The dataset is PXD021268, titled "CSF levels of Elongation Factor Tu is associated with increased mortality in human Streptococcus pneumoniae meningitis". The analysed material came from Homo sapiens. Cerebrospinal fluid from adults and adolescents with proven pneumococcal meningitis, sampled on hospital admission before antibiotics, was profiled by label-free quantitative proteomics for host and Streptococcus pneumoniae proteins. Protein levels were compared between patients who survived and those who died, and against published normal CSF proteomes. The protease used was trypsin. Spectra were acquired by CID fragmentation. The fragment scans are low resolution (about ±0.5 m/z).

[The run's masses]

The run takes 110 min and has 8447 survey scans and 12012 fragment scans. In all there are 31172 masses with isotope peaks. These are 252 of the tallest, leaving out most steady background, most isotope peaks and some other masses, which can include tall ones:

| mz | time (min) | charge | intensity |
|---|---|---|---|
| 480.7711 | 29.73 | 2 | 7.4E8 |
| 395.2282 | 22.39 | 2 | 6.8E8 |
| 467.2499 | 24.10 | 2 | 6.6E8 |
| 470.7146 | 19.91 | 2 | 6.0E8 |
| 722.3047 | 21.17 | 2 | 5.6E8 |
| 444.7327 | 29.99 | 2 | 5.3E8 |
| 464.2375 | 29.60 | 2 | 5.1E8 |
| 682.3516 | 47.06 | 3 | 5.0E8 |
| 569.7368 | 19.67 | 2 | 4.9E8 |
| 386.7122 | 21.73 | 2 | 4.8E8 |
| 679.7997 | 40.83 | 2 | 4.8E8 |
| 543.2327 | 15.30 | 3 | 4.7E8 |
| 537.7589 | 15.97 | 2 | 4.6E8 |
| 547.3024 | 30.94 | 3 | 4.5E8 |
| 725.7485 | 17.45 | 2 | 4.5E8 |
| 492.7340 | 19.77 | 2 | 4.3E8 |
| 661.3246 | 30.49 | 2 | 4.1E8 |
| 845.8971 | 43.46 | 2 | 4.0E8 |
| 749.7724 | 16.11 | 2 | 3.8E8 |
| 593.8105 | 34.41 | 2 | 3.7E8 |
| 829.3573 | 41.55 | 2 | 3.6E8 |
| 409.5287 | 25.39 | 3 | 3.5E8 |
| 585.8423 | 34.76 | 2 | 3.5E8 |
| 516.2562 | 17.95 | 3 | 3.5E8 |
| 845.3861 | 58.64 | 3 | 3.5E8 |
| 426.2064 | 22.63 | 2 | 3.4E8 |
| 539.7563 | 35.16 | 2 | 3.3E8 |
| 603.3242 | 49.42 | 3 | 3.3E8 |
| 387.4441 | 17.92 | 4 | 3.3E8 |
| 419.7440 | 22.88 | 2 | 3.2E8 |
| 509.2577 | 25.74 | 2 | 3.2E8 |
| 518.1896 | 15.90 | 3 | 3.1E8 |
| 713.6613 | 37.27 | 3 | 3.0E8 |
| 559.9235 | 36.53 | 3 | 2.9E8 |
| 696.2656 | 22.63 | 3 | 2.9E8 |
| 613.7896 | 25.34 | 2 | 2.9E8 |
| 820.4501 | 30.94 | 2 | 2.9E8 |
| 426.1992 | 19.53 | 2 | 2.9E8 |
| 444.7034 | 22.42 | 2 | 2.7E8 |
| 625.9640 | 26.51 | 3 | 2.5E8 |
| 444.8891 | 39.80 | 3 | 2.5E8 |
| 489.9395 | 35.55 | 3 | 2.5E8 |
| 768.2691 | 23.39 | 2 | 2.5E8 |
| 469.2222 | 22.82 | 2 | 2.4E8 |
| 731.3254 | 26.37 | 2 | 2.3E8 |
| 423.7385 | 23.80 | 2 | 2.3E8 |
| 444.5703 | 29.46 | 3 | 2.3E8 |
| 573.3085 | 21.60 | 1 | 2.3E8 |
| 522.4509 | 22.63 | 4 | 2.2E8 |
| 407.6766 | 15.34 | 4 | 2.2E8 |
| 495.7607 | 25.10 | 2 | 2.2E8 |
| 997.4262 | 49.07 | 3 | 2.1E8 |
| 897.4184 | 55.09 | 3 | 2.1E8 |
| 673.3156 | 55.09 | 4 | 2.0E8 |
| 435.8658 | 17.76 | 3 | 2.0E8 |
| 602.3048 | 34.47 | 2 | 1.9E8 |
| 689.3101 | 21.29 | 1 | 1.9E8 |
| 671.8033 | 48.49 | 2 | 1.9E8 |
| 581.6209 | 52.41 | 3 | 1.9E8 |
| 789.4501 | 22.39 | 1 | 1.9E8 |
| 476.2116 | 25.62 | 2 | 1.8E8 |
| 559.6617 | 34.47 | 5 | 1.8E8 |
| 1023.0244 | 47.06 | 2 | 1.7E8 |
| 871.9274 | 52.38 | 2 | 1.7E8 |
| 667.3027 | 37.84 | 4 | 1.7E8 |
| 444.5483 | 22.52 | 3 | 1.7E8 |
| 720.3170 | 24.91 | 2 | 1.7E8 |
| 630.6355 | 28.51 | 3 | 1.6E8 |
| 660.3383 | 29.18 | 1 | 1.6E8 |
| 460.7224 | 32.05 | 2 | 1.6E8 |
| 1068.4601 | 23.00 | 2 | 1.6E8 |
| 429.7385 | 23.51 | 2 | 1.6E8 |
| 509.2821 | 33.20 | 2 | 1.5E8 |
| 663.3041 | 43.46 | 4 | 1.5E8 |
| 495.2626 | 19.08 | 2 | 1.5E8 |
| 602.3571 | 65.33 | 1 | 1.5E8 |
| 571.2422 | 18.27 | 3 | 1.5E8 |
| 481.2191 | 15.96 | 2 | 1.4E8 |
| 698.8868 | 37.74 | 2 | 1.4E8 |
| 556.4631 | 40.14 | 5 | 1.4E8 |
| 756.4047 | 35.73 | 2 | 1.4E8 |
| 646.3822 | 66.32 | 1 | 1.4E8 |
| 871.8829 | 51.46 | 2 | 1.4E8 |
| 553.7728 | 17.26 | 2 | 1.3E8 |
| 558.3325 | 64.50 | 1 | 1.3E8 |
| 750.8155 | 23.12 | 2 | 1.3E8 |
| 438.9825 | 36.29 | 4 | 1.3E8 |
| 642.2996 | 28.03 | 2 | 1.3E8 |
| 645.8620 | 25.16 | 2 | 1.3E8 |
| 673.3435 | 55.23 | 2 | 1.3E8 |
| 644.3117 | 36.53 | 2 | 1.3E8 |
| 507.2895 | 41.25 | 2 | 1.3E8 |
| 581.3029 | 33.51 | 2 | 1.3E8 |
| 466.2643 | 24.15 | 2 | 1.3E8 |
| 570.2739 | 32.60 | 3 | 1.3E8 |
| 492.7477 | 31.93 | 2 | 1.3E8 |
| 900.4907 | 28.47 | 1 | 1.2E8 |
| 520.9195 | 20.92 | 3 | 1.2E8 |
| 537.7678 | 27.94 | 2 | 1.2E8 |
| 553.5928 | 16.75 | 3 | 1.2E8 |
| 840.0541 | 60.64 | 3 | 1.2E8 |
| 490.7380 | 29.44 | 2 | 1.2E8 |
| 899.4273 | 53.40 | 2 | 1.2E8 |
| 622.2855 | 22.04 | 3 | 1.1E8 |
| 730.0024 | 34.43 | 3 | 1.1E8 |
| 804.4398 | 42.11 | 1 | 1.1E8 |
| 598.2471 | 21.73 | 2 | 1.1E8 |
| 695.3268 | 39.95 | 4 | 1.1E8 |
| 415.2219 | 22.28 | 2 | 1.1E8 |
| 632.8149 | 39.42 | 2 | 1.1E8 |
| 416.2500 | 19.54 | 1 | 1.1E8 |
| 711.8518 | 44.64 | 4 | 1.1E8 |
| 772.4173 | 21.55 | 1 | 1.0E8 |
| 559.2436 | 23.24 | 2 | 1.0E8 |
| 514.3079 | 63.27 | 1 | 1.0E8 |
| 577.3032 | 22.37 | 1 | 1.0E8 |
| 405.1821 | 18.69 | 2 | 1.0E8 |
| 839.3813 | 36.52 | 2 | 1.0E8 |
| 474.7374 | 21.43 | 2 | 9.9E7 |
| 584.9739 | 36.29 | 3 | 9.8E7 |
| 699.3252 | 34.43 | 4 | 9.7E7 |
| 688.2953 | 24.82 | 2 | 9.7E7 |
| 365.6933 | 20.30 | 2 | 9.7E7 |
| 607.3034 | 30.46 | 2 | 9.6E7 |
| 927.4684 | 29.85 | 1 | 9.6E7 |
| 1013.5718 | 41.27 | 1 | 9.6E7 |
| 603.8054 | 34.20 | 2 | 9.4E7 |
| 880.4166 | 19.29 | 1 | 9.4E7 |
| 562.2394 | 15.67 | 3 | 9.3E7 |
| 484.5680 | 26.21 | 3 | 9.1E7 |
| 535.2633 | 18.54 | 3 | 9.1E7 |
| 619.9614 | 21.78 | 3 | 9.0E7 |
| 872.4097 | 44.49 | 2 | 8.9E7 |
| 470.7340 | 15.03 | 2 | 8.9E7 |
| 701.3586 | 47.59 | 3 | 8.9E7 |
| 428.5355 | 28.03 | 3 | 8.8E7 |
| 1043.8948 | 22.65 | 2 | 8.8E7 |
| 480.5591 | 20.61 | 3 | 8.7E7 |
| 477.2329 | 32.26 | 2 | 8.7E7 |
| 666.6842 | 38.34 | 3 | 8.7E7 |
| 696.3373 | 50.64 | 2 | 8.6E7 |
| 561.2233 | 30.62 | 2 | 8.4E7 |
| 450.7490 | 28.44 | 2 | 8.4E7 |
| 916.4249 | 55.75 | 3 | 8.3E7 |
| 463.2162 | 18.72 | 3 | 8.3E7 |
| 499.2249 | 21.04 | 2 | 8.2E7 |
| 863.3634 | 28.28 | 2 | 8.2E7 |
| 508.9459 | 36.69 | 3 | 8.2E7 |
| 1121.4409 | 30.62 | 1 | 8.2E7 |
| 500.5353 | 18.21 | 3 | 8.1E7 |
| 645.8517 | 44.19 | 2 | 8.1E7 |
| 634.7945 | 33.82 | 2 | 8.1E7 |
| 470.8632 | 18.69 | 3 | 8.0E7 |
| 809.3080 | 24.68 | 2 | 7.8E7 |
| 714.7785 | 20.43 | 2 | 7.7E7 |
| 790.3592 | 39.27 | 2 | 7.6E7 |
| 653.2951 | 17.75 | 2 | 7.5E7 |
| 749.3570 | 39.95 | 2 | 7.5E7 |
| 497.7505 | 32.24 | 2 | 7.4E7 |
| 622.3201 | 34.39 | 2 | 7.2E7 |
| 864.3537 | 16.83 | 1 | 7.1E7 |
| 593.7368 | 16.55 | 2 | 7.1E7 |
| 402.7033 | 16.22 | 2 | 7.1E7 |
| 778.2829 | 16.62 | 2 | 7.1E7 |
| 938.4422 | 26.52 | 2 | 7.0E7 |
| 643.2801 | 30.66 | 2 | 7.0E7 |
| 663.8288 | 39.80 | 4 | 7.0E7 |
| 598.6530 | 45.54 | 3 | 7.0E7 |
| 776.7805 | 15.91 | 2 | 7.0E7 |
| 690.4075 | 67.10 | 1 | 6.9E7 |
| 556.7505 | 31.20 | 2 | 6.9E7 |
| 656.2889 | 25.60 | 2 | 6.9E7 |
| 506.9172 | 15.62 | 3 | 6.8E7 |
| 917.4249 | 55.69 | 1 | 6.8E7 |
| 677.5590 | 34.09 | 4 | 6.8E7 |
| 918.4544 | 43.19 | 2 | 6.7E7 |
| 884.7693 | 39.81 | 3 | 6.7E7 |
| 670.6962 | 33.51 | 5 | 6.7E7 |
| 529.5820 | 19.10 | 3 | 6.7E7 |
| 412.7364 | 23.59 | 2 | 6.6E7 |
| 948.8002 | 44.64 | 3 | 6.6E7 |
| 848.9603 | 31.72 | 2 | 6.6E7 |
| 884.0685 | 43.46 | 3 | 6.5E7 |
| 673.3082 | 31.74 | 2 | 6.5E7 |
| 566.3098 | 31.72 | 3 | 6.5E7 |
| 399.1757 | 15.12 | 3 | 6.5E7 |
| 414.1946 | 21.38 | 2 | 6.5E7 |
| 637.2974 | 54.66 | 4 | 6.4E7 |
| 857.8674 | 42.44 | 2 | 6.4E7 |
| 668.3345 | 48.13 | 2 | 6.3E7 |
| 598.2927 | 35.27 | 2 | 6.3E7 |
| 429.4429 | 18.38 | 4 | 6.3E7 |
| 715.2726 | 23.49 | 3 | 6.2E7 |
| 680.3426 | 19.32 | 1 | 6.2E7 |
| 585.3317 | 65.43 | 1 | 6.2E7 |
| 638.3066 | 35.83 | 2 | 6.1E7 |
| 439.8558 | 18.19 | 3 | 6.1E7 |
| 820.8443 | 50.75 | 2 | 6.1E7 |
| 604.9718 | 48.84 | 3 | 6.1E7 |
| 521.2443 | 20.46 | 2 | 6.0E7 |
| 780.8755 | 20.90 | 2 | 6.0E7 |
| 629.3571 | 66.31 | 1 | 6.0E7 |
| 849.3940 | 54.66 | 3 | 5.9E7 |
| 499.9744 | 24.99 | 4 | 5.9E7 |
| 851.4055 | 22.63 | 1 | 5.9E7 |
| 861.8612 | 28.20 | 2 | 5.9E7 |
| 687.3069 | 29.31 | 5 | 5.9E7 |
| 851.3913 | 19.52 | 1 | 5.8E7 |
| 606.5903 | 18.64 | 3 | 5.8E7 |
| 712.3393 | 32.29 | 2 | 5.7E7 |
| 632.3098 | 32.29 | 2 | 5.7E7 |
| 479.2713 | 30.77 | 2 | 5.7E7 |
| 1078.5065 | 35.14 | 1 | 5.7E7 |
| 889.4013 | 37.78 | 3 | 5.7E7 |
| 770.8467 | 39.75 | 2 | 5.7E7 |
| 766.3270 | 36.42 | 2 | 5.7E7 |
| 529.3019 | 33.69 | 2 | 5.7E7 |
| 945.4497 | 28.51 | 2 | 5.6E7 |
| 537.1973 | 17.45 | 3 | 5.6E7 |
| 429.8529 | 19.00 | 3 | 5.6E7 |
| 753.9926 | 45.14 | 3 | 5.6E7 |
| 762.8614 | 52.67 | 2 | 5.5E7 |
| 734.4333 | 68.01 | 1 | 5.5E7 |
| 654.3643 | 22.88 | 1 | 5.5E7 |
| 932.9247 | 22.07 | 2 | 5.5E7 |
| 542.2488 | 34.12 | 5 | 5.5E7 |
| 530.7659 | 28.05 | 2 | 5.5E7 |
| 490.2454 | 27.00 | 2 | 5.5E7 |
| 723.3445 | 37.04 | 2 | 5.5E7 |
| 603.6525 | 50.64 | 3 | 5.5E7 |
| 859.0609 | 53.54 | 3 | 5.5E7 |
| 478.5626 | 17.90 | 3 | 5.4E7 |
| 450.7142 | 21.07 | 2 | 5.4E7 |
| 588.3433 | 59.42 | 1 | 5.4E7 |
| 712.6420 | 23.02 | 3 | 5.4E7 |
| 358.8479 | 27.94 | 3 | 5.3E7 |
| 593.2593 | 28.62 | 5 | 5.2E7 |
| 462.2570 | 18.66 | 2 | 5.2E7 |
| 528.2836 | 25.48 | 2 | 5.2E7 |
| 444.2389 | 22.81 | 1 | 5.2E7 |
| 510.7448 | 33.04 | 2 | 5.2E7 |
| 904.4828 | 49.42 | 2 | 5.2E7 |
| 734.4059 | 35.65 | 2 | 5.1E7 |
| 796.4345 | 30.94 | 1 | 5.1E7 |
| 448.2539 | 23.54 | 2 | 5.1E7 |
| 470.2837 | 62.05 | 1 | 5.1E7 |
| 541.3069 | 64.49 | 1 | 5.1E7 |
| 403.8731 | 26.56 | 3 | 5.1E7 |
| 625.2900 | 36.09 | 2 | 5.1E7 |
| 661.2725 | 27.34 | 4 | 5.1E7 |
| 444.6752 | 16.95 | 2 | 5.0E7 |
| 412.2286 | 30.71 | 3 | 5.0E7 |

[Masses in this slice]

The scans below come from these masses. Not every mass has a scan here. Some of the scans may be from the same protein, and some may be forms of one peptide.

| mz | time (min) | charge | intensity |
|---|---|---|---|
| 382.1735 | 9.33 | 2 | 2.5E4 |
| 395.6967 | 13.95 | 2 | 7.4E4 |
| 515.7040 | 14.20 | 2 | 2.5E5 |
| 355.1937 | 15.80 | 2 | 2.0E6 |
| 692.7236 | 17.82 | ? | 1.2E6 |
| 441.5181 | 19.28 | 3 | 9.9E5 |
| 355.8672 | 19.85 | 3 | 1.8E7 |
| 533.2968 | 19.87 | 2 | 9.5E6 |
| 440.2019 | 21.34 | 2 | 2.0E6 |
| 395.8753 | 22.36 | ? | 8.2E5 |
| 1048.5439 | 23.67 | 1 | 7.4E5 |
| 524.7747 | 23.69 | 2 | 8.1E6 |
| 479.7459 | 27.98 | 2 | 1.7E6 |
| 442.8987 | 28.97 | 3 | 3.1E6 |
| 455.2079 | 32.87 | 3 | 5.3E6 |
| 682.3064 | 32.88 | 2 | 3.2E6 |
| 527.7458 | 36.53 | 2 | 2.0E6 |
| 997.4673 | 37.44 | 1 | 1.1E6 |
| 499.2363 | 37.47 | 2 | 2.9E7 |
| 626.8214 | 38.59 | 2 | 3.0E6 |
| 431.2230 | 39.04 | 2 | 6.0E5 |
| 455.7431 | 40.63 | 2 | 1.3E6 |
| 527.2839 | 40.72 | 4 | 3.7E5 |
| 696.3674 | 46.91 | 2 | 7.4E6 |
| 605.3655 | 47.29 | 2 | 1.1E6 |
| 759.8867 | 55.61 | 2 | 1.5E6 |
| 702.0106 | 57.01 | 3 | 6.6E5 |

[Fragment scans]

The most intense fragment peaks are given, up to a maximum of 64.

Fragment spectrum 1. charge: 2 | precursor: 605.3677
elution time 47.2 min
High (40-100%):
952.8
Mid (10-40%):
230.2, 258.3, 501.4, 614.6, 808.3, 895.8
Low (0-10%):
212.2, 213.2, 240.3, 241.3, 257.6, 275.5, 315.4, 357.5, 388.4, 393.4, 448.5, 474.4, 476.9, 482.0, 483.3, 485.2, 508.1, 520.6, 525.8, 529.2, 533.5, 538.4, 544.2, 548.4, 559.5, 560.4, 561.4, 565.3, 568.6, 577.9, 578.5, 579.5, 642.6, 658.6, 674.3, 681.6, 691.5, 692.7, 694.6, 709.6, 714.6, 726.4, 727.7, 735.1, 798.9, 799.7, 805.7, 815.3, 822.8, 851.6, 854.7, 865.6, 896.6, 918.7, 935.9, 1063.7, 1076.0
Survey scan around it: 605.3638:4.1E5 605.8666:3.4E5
Peak annotations:
275.5: y2 +QK
388.4: y3 +L
501.4: y4 +L
614.6: y5 +L
727.7: y6 +L
895.8: y8 +PA
448.5: y8++
952.8: y9 +G
476.9: y9++
533.5: y10++ +L
258.3: b2 +(cam)-SL
315.4: b3 +G
483.3: b5 +PA
1063.7: b10
240.3: b2-H2O
241.3: b2-NH3
578.5: b6-H2O
579.5: b6-NH3
691.5: b7-H2O
230.2: a2
692.7: b7-H2O iso1
896.6: y8 iso1
Best candidate: (cam)-SLGPALLLLQK (35%)

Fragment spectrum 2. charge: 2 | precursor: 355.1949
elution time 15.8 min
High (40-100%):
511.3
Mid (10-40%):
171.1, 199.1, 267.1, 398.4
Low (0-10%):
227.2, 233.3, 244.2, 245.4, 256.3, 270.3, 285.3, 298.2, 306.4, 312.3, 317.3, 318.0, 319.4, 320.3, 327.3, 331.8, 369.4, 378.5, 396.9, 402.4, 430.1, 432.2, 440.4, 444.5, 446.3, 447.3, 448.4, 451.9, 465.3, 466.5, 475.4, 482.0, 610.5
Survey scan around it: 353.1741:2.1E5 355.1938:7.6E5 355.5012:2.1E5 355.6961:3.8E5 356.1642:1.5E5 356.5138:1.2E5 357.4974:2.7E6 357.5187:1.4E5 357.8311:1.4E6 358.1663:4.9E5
Peak annotations:
398.4: y4
511.3: y5 +L
256.3: y5++
610.5: y6 +V
199.1: b2 +VV
312.3: b3 +L
171.1: a2
Best candidate: VVLGAHN (98%)

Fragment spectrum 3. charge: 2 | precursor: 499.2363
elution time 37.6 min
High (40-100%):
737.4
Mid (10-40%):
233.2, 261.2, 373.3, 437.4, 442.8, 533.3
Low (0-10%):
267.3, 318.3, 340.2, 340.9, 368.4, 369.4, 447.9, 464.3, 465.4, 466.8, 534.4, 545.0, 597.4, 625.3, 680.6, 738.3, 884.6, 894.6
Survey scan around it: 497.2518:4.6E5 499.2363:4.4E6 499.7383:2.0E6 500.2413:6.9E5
Peak annotations:
373.3: y3 +PTR
533.3: y4 +C(cam)
267.3: y4++
680.6: y5 +F
737.4: y6 +G
369.4: y6++
884.6: y7 +F
442.8: y7++
261.2: b2 +LF
318.3: b3 +G
465.4: b4 +F
625.3: b5 +C(cam)
233.2: a2
437.4: a4
597.4: a5
534.4: y4 iso1
738.3: y6 iso1
Best candidate: LFGFC(cam)PTR (99%)

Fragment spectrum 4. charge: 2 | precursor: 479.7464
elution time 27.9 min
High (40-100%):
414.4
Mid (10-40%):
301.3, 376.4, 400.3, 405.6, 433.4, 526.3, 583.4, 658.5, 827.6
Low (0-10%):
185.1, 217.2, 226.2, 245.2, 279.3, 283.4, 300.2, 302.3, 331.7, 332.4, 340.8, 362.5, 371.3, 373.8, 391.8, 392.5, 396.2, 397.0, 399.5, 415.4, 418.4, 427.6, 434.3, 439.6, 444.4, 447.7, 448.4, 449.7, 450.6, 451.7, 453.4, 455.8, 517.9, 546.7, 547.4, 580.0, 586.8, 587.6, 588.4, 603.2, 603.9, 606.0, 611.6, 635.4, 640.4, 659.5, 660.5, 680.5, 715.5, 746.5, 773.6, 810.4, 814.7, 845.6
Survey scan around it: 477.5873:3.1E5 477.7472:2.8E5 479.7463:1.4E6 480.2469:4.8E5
Peak annotations:
279.3: y2 +FL
376.4: y3 +P
433.4: y4 +G
658.5: y6 +PQ
301.3: b3 +GSR
526.3: b5 +PQ
583.4: b6 +G
340.8: b7++ +P
827.6: b8 +F
414.4: b8++
434.3: y4 iso1
659.5: y6 iso1
Best candidate: GSRPQGPFL (99%)

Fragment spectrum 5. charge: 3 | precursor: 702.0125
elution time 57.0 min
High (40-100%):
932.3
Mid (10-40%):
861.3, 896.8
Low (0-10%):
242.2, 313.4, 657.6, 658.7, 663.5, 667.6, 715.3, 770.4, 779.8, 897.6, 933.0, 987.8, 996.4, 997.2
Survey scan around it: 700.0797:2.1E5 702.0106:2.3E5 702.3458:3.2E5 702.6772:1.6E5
Peak annotations:
667.6: y5
657.6: y10++
779.8: y12++ +ED
861.3: y13++ +Y
896.8: y14++ +A
932.3: y15++ +A
996.4: y16++ +Q
242.2: b2 +IQ
313.4: b3 +A
Best candidate: IQAAYEDFDRDLIFLFK (99%)

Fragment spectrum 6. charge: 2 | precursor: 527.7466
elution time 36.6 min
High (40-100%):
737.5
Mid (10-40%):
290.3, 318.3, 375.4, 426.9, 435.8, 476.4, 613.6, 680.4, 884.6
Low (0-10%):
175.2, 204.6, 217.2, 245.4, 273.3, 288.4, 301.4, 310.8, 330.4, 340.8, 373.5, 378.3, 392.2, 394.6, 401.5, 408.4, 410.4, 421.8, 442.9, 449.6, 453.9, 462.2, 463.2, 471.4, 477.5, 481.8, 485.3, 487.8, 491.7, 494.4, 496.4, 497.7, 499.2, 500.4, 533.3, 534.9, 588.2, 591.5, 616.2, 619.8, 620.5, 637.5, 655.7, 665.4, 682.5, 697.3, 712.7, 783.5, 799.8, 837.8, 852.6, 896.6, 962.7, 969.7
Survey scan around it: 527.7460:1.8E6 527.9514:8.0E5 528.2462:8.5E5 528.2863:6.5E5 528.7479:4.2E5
Against scan 3, this peptide measures about 57.02 Da heavier. Recurring here: that scan's y3, y4, y5, y6, y7 and y7++. Moved by the same mass: scan 3's b2 to 318.3, b3 to 375.4.
Peak annotations:
175.2: y1 +R
373.5: y3 +PT
533.3: y4 +C(cam)
680.4: y5 +F
737.5: y6 +G
884.6: y7 +F
442.9: y7++
318.3: b2 +(cam)-LF
375.4: b3 +G
290.3: a2
494.4: a4
Best candidate: (cam)-LFGFC(cam)PTR (80%)

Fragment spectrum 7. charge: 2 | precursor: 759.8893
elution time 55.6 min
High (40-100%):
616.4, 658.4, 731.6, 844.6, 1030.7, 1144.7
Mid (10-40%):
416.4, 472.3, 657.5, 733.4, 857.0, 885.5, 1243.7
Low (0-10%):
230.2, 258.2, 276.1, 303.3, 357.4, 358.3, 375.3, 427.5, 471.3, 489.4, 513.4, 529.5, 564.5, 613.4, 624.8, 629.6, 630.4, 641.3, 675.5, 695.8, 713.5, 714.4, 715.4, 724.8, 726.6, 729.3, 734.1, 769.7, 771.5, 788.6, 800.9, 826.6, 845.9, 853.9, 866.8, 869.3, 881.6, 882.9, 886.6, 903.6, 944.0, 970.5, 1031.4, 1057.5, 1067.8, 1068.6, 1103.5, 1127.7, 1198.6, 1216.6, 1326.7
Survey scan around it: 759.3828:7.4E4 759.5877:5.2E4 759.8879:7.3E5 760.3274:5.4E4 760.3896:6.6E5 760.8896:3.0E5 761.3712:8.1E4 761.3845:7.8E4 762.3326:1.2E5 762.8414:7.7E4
Peak annotations:
303.3: y2 +QR
416.4: y3 +I
529.5: y4 +I
616.4: y5 +S
731.6: y6 +D
844.6: y7 +I
1030.7: y8 +W
1144.7: y9 +N
1243.7: y10 +V
276.1: b2 +QF
375.3: b3 +V
489.4: b4 +N
675.5: b5 +W
788.6: b6 +I
903.6: b7 +D
1103.5: b9 +SI
1216.6: b10 +I
713.5: y6-H2O
714.4: y6-NH3
826.6: y7-H2O
1127.7: y9-NH3
613.4: y10-H2O++
258.2: b2-H2O
358.3: b3-NH3
471.3: b4-H2O
472.3: b4-NH3
657.5: b5-H2O
658.4: b5-NH3
771.5: b6-NH3
885.5: b7-H2O
1326.7: b11-H2O
Best candidate: QFVNWIDSIIQR (99%)

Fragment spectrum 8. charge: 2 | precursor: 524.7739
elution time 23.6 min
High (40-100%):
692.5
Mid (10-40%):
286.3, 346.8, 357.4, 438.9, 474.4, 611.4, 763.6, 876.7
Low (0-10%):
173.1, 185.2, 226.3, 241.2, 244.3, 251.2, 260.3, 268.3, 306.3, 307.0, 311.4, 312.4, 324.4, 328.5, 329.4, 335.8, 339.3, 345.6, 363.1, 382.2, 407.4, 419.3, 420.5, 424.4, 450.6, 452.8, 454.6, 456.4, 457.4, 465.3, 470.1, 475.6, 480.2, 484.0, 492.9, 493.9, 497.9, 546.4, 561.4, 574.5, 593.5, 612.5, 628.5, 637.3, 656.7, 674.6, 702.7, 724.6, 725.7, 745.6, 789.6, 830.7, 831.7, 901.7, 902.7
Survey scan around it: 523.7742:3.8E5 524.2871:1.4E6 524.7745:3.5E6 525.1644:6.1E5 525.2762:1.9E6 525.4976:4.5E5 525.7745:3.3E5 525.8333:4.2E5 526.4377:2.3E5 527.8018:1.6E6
Peak annotations:
407.4: y3 +FIK
692.5: y5 +LD(cam)
346.8: y5++
357.4: b3 +ENL
561.4: y4-H2O
339.3: b3-H2O
Best candidate: ENLLD(cam)FIK (90%)

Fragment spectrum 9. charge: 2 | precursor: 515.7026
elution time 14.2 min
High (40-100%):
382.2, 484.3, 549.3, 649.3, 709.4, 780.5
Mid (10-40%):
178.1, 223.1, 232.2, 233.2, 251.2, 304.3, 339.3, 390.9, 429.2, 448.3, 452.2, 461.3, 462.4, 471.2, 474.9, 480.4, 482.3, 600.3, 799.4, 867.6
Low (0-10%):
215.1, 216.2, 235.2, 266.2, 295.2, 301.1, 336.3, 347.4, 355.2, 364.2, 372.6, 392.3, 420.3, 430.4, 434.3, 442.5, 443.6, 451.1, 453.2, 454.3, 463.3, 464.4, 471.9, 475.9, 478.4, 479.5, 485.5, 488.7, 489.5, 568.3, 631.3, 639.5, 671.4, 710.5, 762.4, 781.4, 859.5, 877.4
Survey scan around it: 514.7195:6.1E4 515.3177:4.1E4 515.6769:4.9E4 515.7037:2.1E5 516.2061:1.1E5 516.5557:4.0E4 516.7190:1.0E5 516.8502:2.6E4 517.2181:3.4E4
Peak annotations:
232.2: y2 +GR
347.4: y3 +D
448.3: y4 +T
549.3: y5 +T
709.4: y6 +C(cam)
355.2: y6++
780.5: y7 +A
390.9: y7++
867.6: y8 +S
434.3: y8++
251.2: b2 +YS
482.3: b4 +AC(cam)
799.4: b7 +TTD
215.1: y2-NH3
762.4: y7-H2O
304.3: b3-H2O
223.1: a2
710.5: y6 iso1
Best candidate: YSAC(cam)TTDGR (99%)

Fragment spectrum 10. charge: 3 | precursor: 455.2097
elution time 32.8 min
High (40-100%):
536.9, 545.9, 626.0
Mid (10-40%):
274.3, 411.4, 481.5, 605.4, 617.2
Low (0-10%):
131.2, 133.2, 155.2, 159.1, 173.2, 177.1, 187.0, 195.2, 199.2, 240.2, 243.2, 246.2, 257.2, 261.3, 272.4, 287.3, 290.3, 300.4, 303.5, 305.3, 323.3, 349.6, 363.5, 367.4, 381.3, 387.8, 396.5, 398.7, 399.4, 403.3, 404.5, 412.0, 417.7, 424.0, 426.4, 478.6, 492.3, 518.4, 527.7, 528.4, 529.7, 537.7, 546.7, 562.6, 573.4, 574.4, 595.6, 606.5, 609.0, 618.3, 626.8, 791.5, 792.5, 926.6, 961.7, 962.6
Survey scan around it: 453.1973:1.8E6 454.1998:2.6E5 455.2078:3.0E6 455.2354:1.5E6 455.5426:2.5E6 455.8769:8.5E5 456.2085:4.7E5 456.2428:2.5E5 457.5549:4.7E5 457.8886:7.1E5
Peak annotations:
381.3: y3 +SFK
518.4: y4 +H
605.4: y5 +S
303.5: y5++
791.5: y6 +W
396.5: y6++
481.5: y8++ +GL
545.9: y9++ +E
626.0: y10++ +C(cam)
274.3: b2 +LC(cam)
403.3: b3 +E
573.4: b5 +GL
287.3: b5++
492.3: b8++ +WSH
536.9: y9-H2O++
246.2: a2
617.2: y10-H2O++ or y10-NH3++
159.1: Imm-W
606.5: y5 iso1
792.5: y6 iso1
Best candidate: LC(cam)EGLWSHSFK (99%)

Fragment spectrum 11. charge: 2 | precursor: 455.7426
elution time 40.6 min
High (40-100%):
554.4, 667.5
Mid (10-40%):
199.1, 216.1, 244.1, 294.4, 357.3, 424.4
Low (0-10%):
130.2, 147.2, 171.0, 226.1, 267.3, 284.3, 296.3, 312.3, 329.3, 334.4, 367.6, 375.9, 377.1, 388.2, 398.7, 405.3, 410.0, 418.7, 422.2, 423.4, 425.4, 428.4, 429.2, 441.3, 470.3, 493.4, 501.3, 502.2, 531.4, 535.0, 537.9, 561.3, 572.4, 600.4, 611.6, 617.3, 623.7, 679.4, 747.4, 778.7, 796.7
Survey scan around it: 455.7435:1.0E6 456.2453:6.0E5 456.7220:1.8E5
Peak annotations:
147.2: y1 +K
294.4: y2 +F
554.4: y4 +LF
667.5: y5 +I
244.1: b2 +(cam)-GE
357.3: b3 +I
470.3: b4 +L
617.3: b5 +F
424.4: y3-NH3
226.1: b2-H2O
747.4: b6-NH3
216.1: a2
329.3: a3
425.4: y3-NH3 iso1
Best candidate: (cam)-GEILFFK (75%); else GE(cam)ILFFK (5%)

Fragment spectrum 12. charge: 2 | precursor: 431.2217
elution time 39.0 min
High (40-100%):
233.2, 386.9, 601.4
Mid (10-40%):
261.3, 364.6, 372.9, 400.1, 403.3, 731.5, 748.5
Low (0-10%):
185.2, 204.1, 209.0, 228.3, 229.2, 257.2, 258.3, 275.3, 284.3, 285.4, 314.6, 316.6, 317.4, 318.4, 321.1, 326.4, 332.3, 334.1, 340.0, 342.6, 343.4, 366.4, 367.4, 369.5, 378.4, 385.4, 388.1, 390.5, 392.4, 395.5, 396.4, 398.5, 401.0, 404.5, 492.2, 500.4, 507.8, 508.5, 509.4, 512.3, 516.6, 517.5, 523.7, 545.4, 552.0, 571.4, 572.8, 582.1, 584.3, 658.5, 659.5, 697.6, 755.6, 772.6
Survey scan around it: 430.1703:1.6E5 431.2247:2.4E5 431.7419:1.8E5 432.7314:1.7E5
Peak annotations:
204.1: y2 +NA
317.4: y3 +L
601.4: y5 +FH
748.5: y6 +F
261.3: b2 +IF
545.4: b4 +FH
658.5: b5 +L
772.6: b6 +N
386.9: b6++
584.3: y5-NH3
731.5: y6-NH3
233.2: a2
Best candidate: IFFHLNA (95%)

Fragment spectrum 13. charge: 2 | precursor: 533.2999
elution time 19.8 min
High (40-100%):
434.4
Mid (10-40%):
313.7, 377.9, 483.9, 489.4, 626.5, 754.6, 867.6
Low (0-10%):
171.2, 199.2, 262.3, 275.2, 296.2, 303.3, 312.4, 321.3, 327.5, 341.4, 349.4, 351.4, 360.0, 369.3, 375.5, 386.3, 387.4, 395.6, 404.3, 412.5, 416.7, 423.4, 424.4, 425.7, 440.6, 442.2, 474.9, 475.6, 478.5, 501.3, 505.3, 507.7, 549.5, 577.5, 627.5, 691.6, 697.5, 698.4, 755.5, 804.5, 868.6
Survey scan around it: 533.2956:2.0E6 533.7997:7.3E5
Compared with scan 2, this peptide measures about 356.21 Da heavier. The peaks in common include that scan's b2. Shifted by that mass, divided by the ion's charge: scan 2's y4 to 754.6 (y7 here), y5 to 867.6 (y8 here), y5++ to 434.4 (y8++ here).
Peak annotations:
262.3: y2 +SR
375.5: y3 +L
489.4: y4 +N
626.5: y5 +H
313.7: y5++
697.5: y6 +A
349.4: y6++
754.6: y7 +G
377.9: y7++
867.6: y8 +L
434.4: y8++
483.9: y9++ +V
199.2: b2 +VV
369.3: b4 +LG
577.5: b6 +AH
691.6: b7 +N
171.2: a2
341.4: a4
627.5: y5 iso1
698.4: y6 iso1
755.5: y7 iso1
868.6: y8 iso1
Best candidate: VVLGAHNLSR (99%)

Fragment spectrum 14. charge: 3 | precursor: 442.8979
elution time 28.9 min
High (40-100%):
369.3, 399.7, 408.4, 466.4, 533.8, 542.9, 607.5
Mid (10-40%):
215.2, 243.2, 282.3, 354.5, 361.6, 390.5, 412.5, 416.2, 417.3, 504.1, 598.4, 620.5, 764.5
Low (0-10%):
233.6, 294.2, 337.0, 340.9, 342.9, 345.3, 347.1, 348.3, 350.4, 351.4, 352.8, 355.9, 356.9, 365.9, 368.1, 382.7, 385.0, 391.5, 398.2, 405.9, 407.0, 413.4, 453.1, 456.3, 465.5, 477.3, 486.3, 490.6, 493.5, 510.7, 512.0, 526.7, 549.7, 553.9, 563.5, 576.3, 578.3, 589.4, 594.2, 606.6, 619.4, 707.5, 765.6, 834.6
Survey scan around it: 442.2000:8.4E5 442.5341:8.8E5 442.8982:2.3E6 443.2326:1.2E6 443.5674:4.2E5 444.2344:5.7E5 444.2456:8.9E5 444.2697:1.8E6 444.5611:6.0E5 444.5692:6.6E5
Peak annotations:
369.3: y3 +PRP
466.4: y4 +P
563.5: y5 +P
282.3: y5++
620.5: y6 +G
834.6: y8 +VD
486.3: y9++ +H
542.9: y10++ +L
607.5: y11++ +E
243.2: b2 +LE
493.5: b4 +LH
707.5: b6 +VD
354.5: b6++
764.5: b7 +G
533.8: y10-H2O++
215.2: a2
765.6: b7 iso1
Best candidate: LELHVDGPPPRP (99%)

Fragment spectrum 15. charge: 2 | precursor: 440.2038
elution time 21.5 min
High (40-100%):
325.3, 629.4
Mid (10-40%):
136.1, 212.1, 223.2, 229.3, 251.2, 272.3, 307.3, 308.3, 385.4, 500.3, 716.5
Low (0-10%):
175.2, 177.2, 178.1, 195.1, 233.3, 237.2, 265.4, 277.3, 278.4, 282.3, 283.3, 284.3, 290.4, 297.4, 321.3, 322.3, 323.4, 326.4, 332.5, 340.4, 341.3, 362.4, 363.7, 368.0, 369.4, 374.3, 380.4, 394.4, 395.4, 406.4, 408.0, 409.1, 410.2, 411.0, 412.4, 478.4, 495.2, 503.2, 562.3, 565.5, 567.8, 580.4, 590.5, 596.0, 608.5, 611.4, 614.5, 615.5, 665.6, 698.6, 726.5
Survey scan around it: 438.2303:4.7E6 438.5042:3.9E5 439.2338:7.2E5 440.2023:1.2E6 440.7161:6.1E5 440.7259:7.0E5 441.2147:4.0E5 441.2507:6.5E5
Peak annotations:
175.2: y1 +R
272.3: y2 +P
385.4: y3 +L
500.3: y4 +D
629.4: y5 +E
716.5: y6 +S
251.2: b2 +YS
495.2: b4 +ED
611.4: y5-H2O
233.3: b2-H2O
362.4: b3-H2O
223.2: a2
Best candidate: YSEDLPR (99%)

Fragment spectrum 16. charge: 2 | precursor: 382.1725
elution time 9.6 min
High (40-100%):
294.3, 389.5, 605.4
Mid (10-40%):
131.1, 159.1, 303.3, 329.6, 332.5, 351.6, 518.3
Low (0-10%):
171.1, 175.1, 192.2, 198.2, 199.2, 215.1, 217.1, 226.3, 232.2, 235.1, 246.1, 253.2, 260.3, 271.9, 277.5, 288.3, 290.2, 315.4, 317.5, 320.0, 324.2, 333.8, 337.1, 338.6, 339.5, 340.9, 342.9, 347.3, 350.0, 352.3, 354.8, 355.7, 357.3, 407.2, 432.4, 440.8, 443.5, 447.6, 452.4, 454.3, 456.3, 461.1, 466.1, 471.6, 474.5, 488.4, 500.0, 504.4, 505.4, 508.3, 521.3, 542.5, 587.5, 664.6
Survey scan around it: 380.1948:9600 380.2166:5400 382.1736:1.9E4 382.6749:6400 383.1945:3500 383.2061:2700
Peak annotations:
175.1: y1 +R
290.2: y2 +D
518.3: y4 +EV
605.4: y5 +S
303.3: y5++
159.1: b2 +SA
246.1: b3 +S
294.3: y5-H2O++
456.3: b5-H2O
131.1: a2
Best candidate: SASEVDR (99%)

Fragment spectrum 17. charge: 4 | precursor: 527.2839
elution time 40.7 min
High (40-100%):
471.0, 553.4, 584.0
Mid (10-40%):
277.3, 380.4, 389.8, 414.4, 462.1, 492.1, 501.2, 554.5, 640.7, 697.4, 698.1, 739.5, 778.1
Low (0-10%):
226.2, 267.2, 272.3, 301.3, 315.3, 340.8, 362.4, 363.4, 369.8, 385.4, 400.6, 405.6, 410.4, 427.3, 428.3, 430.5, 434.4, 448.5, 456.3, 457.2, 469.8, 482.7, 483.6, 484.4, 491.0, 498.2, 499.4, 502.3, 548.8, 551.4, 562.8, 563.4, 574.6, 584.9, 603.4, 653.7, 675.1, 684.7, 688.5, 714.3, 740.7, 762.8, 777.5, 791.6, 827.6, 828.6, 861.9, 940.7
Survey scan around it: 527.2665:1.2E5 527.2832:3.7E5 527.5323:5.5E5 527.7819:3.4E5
Compared with scan 4, the neutral mass is about 1147.63 Da heavier. The peaks in common include scan 4's b3, b8 and b8++.
Peak annotations:
272.3: y2 +PR
385.4: y3 +L
456.3: y4 +A
553.4: y5 +P
277.3: y5++
739.5: y6 +W
492.1: y8++ +DK
584.0: y10++ +IA
389.8: y10+++
640.7: y11++ +L
714.3: y12++ +F
301.3: b3 +GSR
827.6: b8
414.4: b8++
940.7: b9 +L
471.0: b9++
684.7: b13++
777.5: b14++ +W
554.5: y5 iso1
Best candidate: GSRPQGPFLIADKWPALPR (99%)

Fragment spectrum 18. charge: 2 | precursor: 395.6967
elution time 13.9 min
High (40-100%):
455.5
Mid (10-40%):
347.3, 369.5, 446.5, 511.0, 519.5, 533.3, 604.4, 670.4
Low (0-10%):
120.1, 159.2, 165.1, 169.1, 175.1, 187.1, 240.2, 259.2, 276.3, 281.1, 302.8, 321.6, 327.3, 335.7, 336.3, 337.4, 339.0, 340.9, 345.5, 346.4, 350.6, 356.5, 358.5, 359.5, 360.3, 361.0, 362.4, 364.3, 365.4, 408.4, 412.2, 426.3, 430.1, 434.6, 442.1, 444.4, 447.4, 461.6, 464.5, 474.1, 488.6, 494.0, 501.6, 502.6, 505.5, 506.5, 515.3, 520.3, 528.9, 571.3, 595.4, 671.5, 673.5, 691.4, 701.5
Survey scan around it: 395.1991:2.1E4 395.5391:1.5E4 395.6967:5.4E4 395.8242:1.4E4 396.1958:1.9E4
Peak annotations:
347.3: y3 +GDR
446.5: y4 +V
533.3: y5 +S
604.4: y6 +A
691.4: y7 +S
187.1: b2 +VS
444.4: b5 +ASV
515.3: y5-H2O
673.5: y7-H2O
169.1: b2-H2O
240.2: b3-H2O
327.3: b4-H2O
426.3: b5-H2O
159.2: a2
447.4: y4 iso1
Best candidate: VSASVGDR (99%)

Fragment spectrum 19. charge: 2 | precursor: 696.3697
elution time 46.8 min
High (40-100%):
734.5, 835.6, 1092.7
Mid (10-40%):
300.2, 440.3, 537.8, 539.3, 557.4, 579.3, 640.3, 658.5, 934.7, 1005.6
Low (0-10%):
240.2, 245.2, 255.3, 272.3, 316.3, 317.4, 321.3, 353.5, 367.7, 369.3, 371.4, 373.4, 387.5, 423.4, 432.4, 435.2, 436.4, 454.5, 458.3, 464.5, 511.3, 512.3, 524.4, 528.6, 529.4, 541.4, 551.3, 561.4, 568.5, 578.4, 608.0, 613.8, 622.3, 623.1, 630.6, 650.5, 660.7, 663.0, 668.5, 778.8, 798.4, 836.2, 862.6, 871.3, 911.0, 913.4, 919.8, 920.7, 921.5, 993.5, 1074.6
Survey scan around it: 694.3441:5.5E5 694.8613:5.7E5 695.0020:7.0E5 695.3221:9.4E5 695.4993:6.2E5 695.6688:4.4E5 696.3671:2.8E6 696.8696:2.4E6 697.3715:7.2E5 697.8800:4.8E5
Peak annotations:
423.4: y3 +FTR
524.4: y4 +T
734.5: y6 +PL
367.7: y6++
835.6: y7 +T
934.7: y8 +V
1005.6: y9 +A
1092.7: y10 +S
300.2: b2 +LW
458.3: b4 +SA
557.4: b5 +V
658.5: b6 +T
1074.6: y10-H2O
537.8: y10-H2O++
369.3: b3-H2O
440.3: b4-H2O
539.3: b5-H2O
272.3: a2
529.4: a5
640.3: b6-H2O or y11++
Best candidate: LWSAVTPLTFTR (99%)

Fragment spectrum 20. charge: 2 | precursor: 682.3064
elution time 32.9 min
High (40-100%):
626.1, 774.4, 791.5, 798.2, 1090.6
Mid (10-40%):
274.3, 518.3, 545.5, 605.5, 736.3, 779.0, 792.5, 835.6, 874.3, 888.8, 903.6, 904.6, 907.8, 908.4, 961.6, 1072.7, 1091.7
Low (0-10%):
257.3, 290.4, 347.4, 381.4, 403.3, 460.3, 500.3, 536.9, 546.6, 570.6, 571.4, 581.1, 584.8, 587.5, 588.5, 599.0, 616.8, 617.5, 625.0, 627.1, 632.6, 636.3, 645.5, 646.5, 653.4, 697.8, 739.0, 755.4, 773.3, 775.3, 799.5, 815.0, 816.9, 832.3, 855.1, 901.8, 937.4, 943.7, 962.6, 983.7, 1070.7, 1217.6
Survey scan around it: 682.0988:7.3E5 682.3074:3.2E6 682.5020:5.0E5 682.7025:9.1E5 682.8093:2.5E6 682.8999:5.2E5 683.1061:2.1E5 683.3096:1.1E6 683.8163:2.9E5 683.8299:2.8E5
The same neutral mass as scan 10, at another charge and at about the same time. The peaks in common include scan 10's b2, b3, y3, y4, y5, y6 and y10++.
Peak annotations:
381.4: y3 +SFK
518.3: y4 +H
605.5: y5 +S
791.5: y6 +W
904.6: y7 +L
961.6: y8 +G
1090.6: y9 +E
626.1: y10++ +C(cam)
274.3: b2 +LC(cam)
403.3: b3 +E
460.3: b4 +G
983.7: b8
1070.7: b9 +S
1217.6: b10 +F
500.3: y4-H2O
587.5: y5-H2O
943.7: y8-H2O
1072.7: y9-H2O
545.5: a5
792.5: y6 iso1
962.6: y8 iso1
1091.7: y9 iso1
Best candidate: LC(cam)EGLWSHSFK (99%)

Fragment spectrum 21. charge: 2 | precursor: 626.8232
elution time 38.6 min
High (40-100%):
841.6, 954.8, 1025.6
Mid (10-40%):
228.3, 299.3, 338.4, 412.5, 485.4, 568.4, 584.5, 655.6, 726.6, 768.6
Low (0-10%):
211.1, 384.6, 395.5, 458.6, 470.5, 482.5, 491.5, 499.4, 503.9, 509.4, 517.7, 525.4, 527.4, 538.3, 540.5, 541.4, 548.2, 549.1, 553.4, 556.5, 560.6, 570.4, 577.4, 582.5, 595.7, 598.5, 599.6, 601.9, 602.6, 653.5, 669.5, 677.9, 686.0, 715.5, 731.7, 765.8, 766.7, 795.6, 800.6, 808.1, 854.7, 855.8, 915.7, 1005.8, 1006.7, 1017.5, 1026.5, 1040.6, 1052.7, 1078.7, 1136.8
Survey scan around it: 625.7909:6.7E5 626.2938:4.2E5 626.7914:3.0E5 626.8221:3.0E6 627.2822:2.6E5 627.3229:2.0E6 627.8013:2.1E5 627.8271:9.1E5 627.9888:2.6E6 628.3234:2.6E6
Peak annotations:
338.4: y2 +YR
485.4: y3 +F
584.5: y4 +V
655.6: y5 +A
726.6: y6 +A
841.6: y7 +D
954.8: y8 +I
1025.6: y9 +A
577.4: y10++ +Q
228.3: b2 +VQ
299.3: b3 +A
412.5: b4 +I
527.4: b5 +D
598.5: b6 +A
669.5: b7 +A
768.6: b8 +V
915.7: b9 +F
1078.7: b10 +Y
1136.8: y10-NH3
568.4: y10-H2O++
395.5: b4-NH3
509.4: b5-H2O
599.6: b6 iso1
1026.5: y9 iso1
Best candidate: VQAIDAAVFYR (99%)

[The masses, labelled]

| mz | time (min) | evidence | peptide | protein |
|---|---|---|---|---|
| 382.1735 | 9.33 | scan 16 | SASEVDR | MMP9 |
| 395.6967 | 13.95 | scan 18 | VSASVGDR | IGKV1D-12 (or a close relative) |
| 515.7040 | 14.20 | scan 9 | YSAC(cam)TTDGR | MMP9 |
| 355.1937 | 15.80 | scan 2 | VVLGAHN | ELANE (or a close relative) |
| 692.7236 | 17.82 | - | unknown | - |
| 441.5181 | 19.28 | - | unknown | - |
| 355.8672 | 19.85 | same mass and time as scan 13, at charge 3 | VVLGAHNLSR | ELANE |
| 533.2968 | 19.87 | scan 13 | VVLGAHNLSR | ELANE |
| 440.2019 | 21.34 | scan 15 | YSEDLPR | MMP9 |
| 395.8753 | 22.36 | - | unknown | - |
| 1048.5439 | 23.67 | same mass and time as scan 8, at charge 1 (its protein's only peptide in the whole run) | ENLLD(cam)FIK | P4HB (rests on one peptide) |
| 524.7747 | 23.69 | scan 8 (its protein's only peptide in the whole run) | ENLLD(cam)FIK | P4HB (rests on one peptide) |
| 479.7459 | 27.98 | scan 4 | GSRPQGPFL | MMP9 |
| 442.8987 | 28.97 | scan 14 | LELHVDGPPPRP | A1BG |
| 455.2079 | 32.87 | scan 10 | LC(cam)EGLWSHSFK | FOLR3 |
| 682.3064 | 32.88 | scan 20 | LC(cam)EGLWSHSFK | FOLR3 |
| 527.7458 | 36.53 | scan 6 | (cam)-LFGFC(cam)PTR (uncertain) | MMP9, if the peptide is right |
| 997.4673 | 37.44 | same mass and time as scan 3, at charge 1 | LFGFC(cam)PTR | MMP9 |
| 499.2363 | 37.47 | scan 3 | LFGFC(cam)PTR | MMP9 |
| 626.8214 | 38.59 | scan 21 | VQAIDAAVFYR | MMP8 |
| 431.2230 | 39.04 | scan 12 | IFFHLNA | A1BG |
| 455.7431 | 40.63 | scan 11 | (cam)-GEILFFK (uncertain) | MMP8, if the peptide is right |
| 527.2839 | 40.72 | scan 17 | GSRPQGPFLIADKWPALPR | MMP9 |
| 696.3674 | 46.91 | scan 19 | LWSAVTPLTFTR | MMP9 |
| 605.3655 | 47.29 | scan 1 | (cam)-SLGPALLLLQK (only a guess) | MMP9, if the peptide is right |
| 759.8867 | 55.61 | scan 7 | QFVNWIDSIIQR | ELANE |
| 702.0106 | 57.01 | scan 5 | IQAAYEDFDRDLIFLFK | MMP8 |

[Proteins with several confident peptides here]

- Scans 2, 7 and 13: 3 peptides of Neutrophil elastase (ELANE, P08246). These scans cover residues 82-91 and 237-248 of its 267 residues. 1 of the peptides could also come from a close relative.
- Scans 3, 4, 9, 15, 16, 17 and 19: 7 peptides of Matrix metalloproteinase-9 (MMP9, P14780). These scans cover residues 128-134, 147-158, 241-249, 325-332, 547-565 and 646-652 of its 707 residues. Scans 1 and 6 may belong here too.
- Scans 5 and 21: 2 peptides of Neutrophil collagenase (MMP8, P22894). These scans cover residues 329-345 and 374-384 of its 467 residues. Scan 11 may belong here too.
- Scans 12 and 14: 2 peptides of Alpha-1B-glycoprotein (A1BG, P04217). These scans cover residues 262-268 and 392-403 of its 495 residues.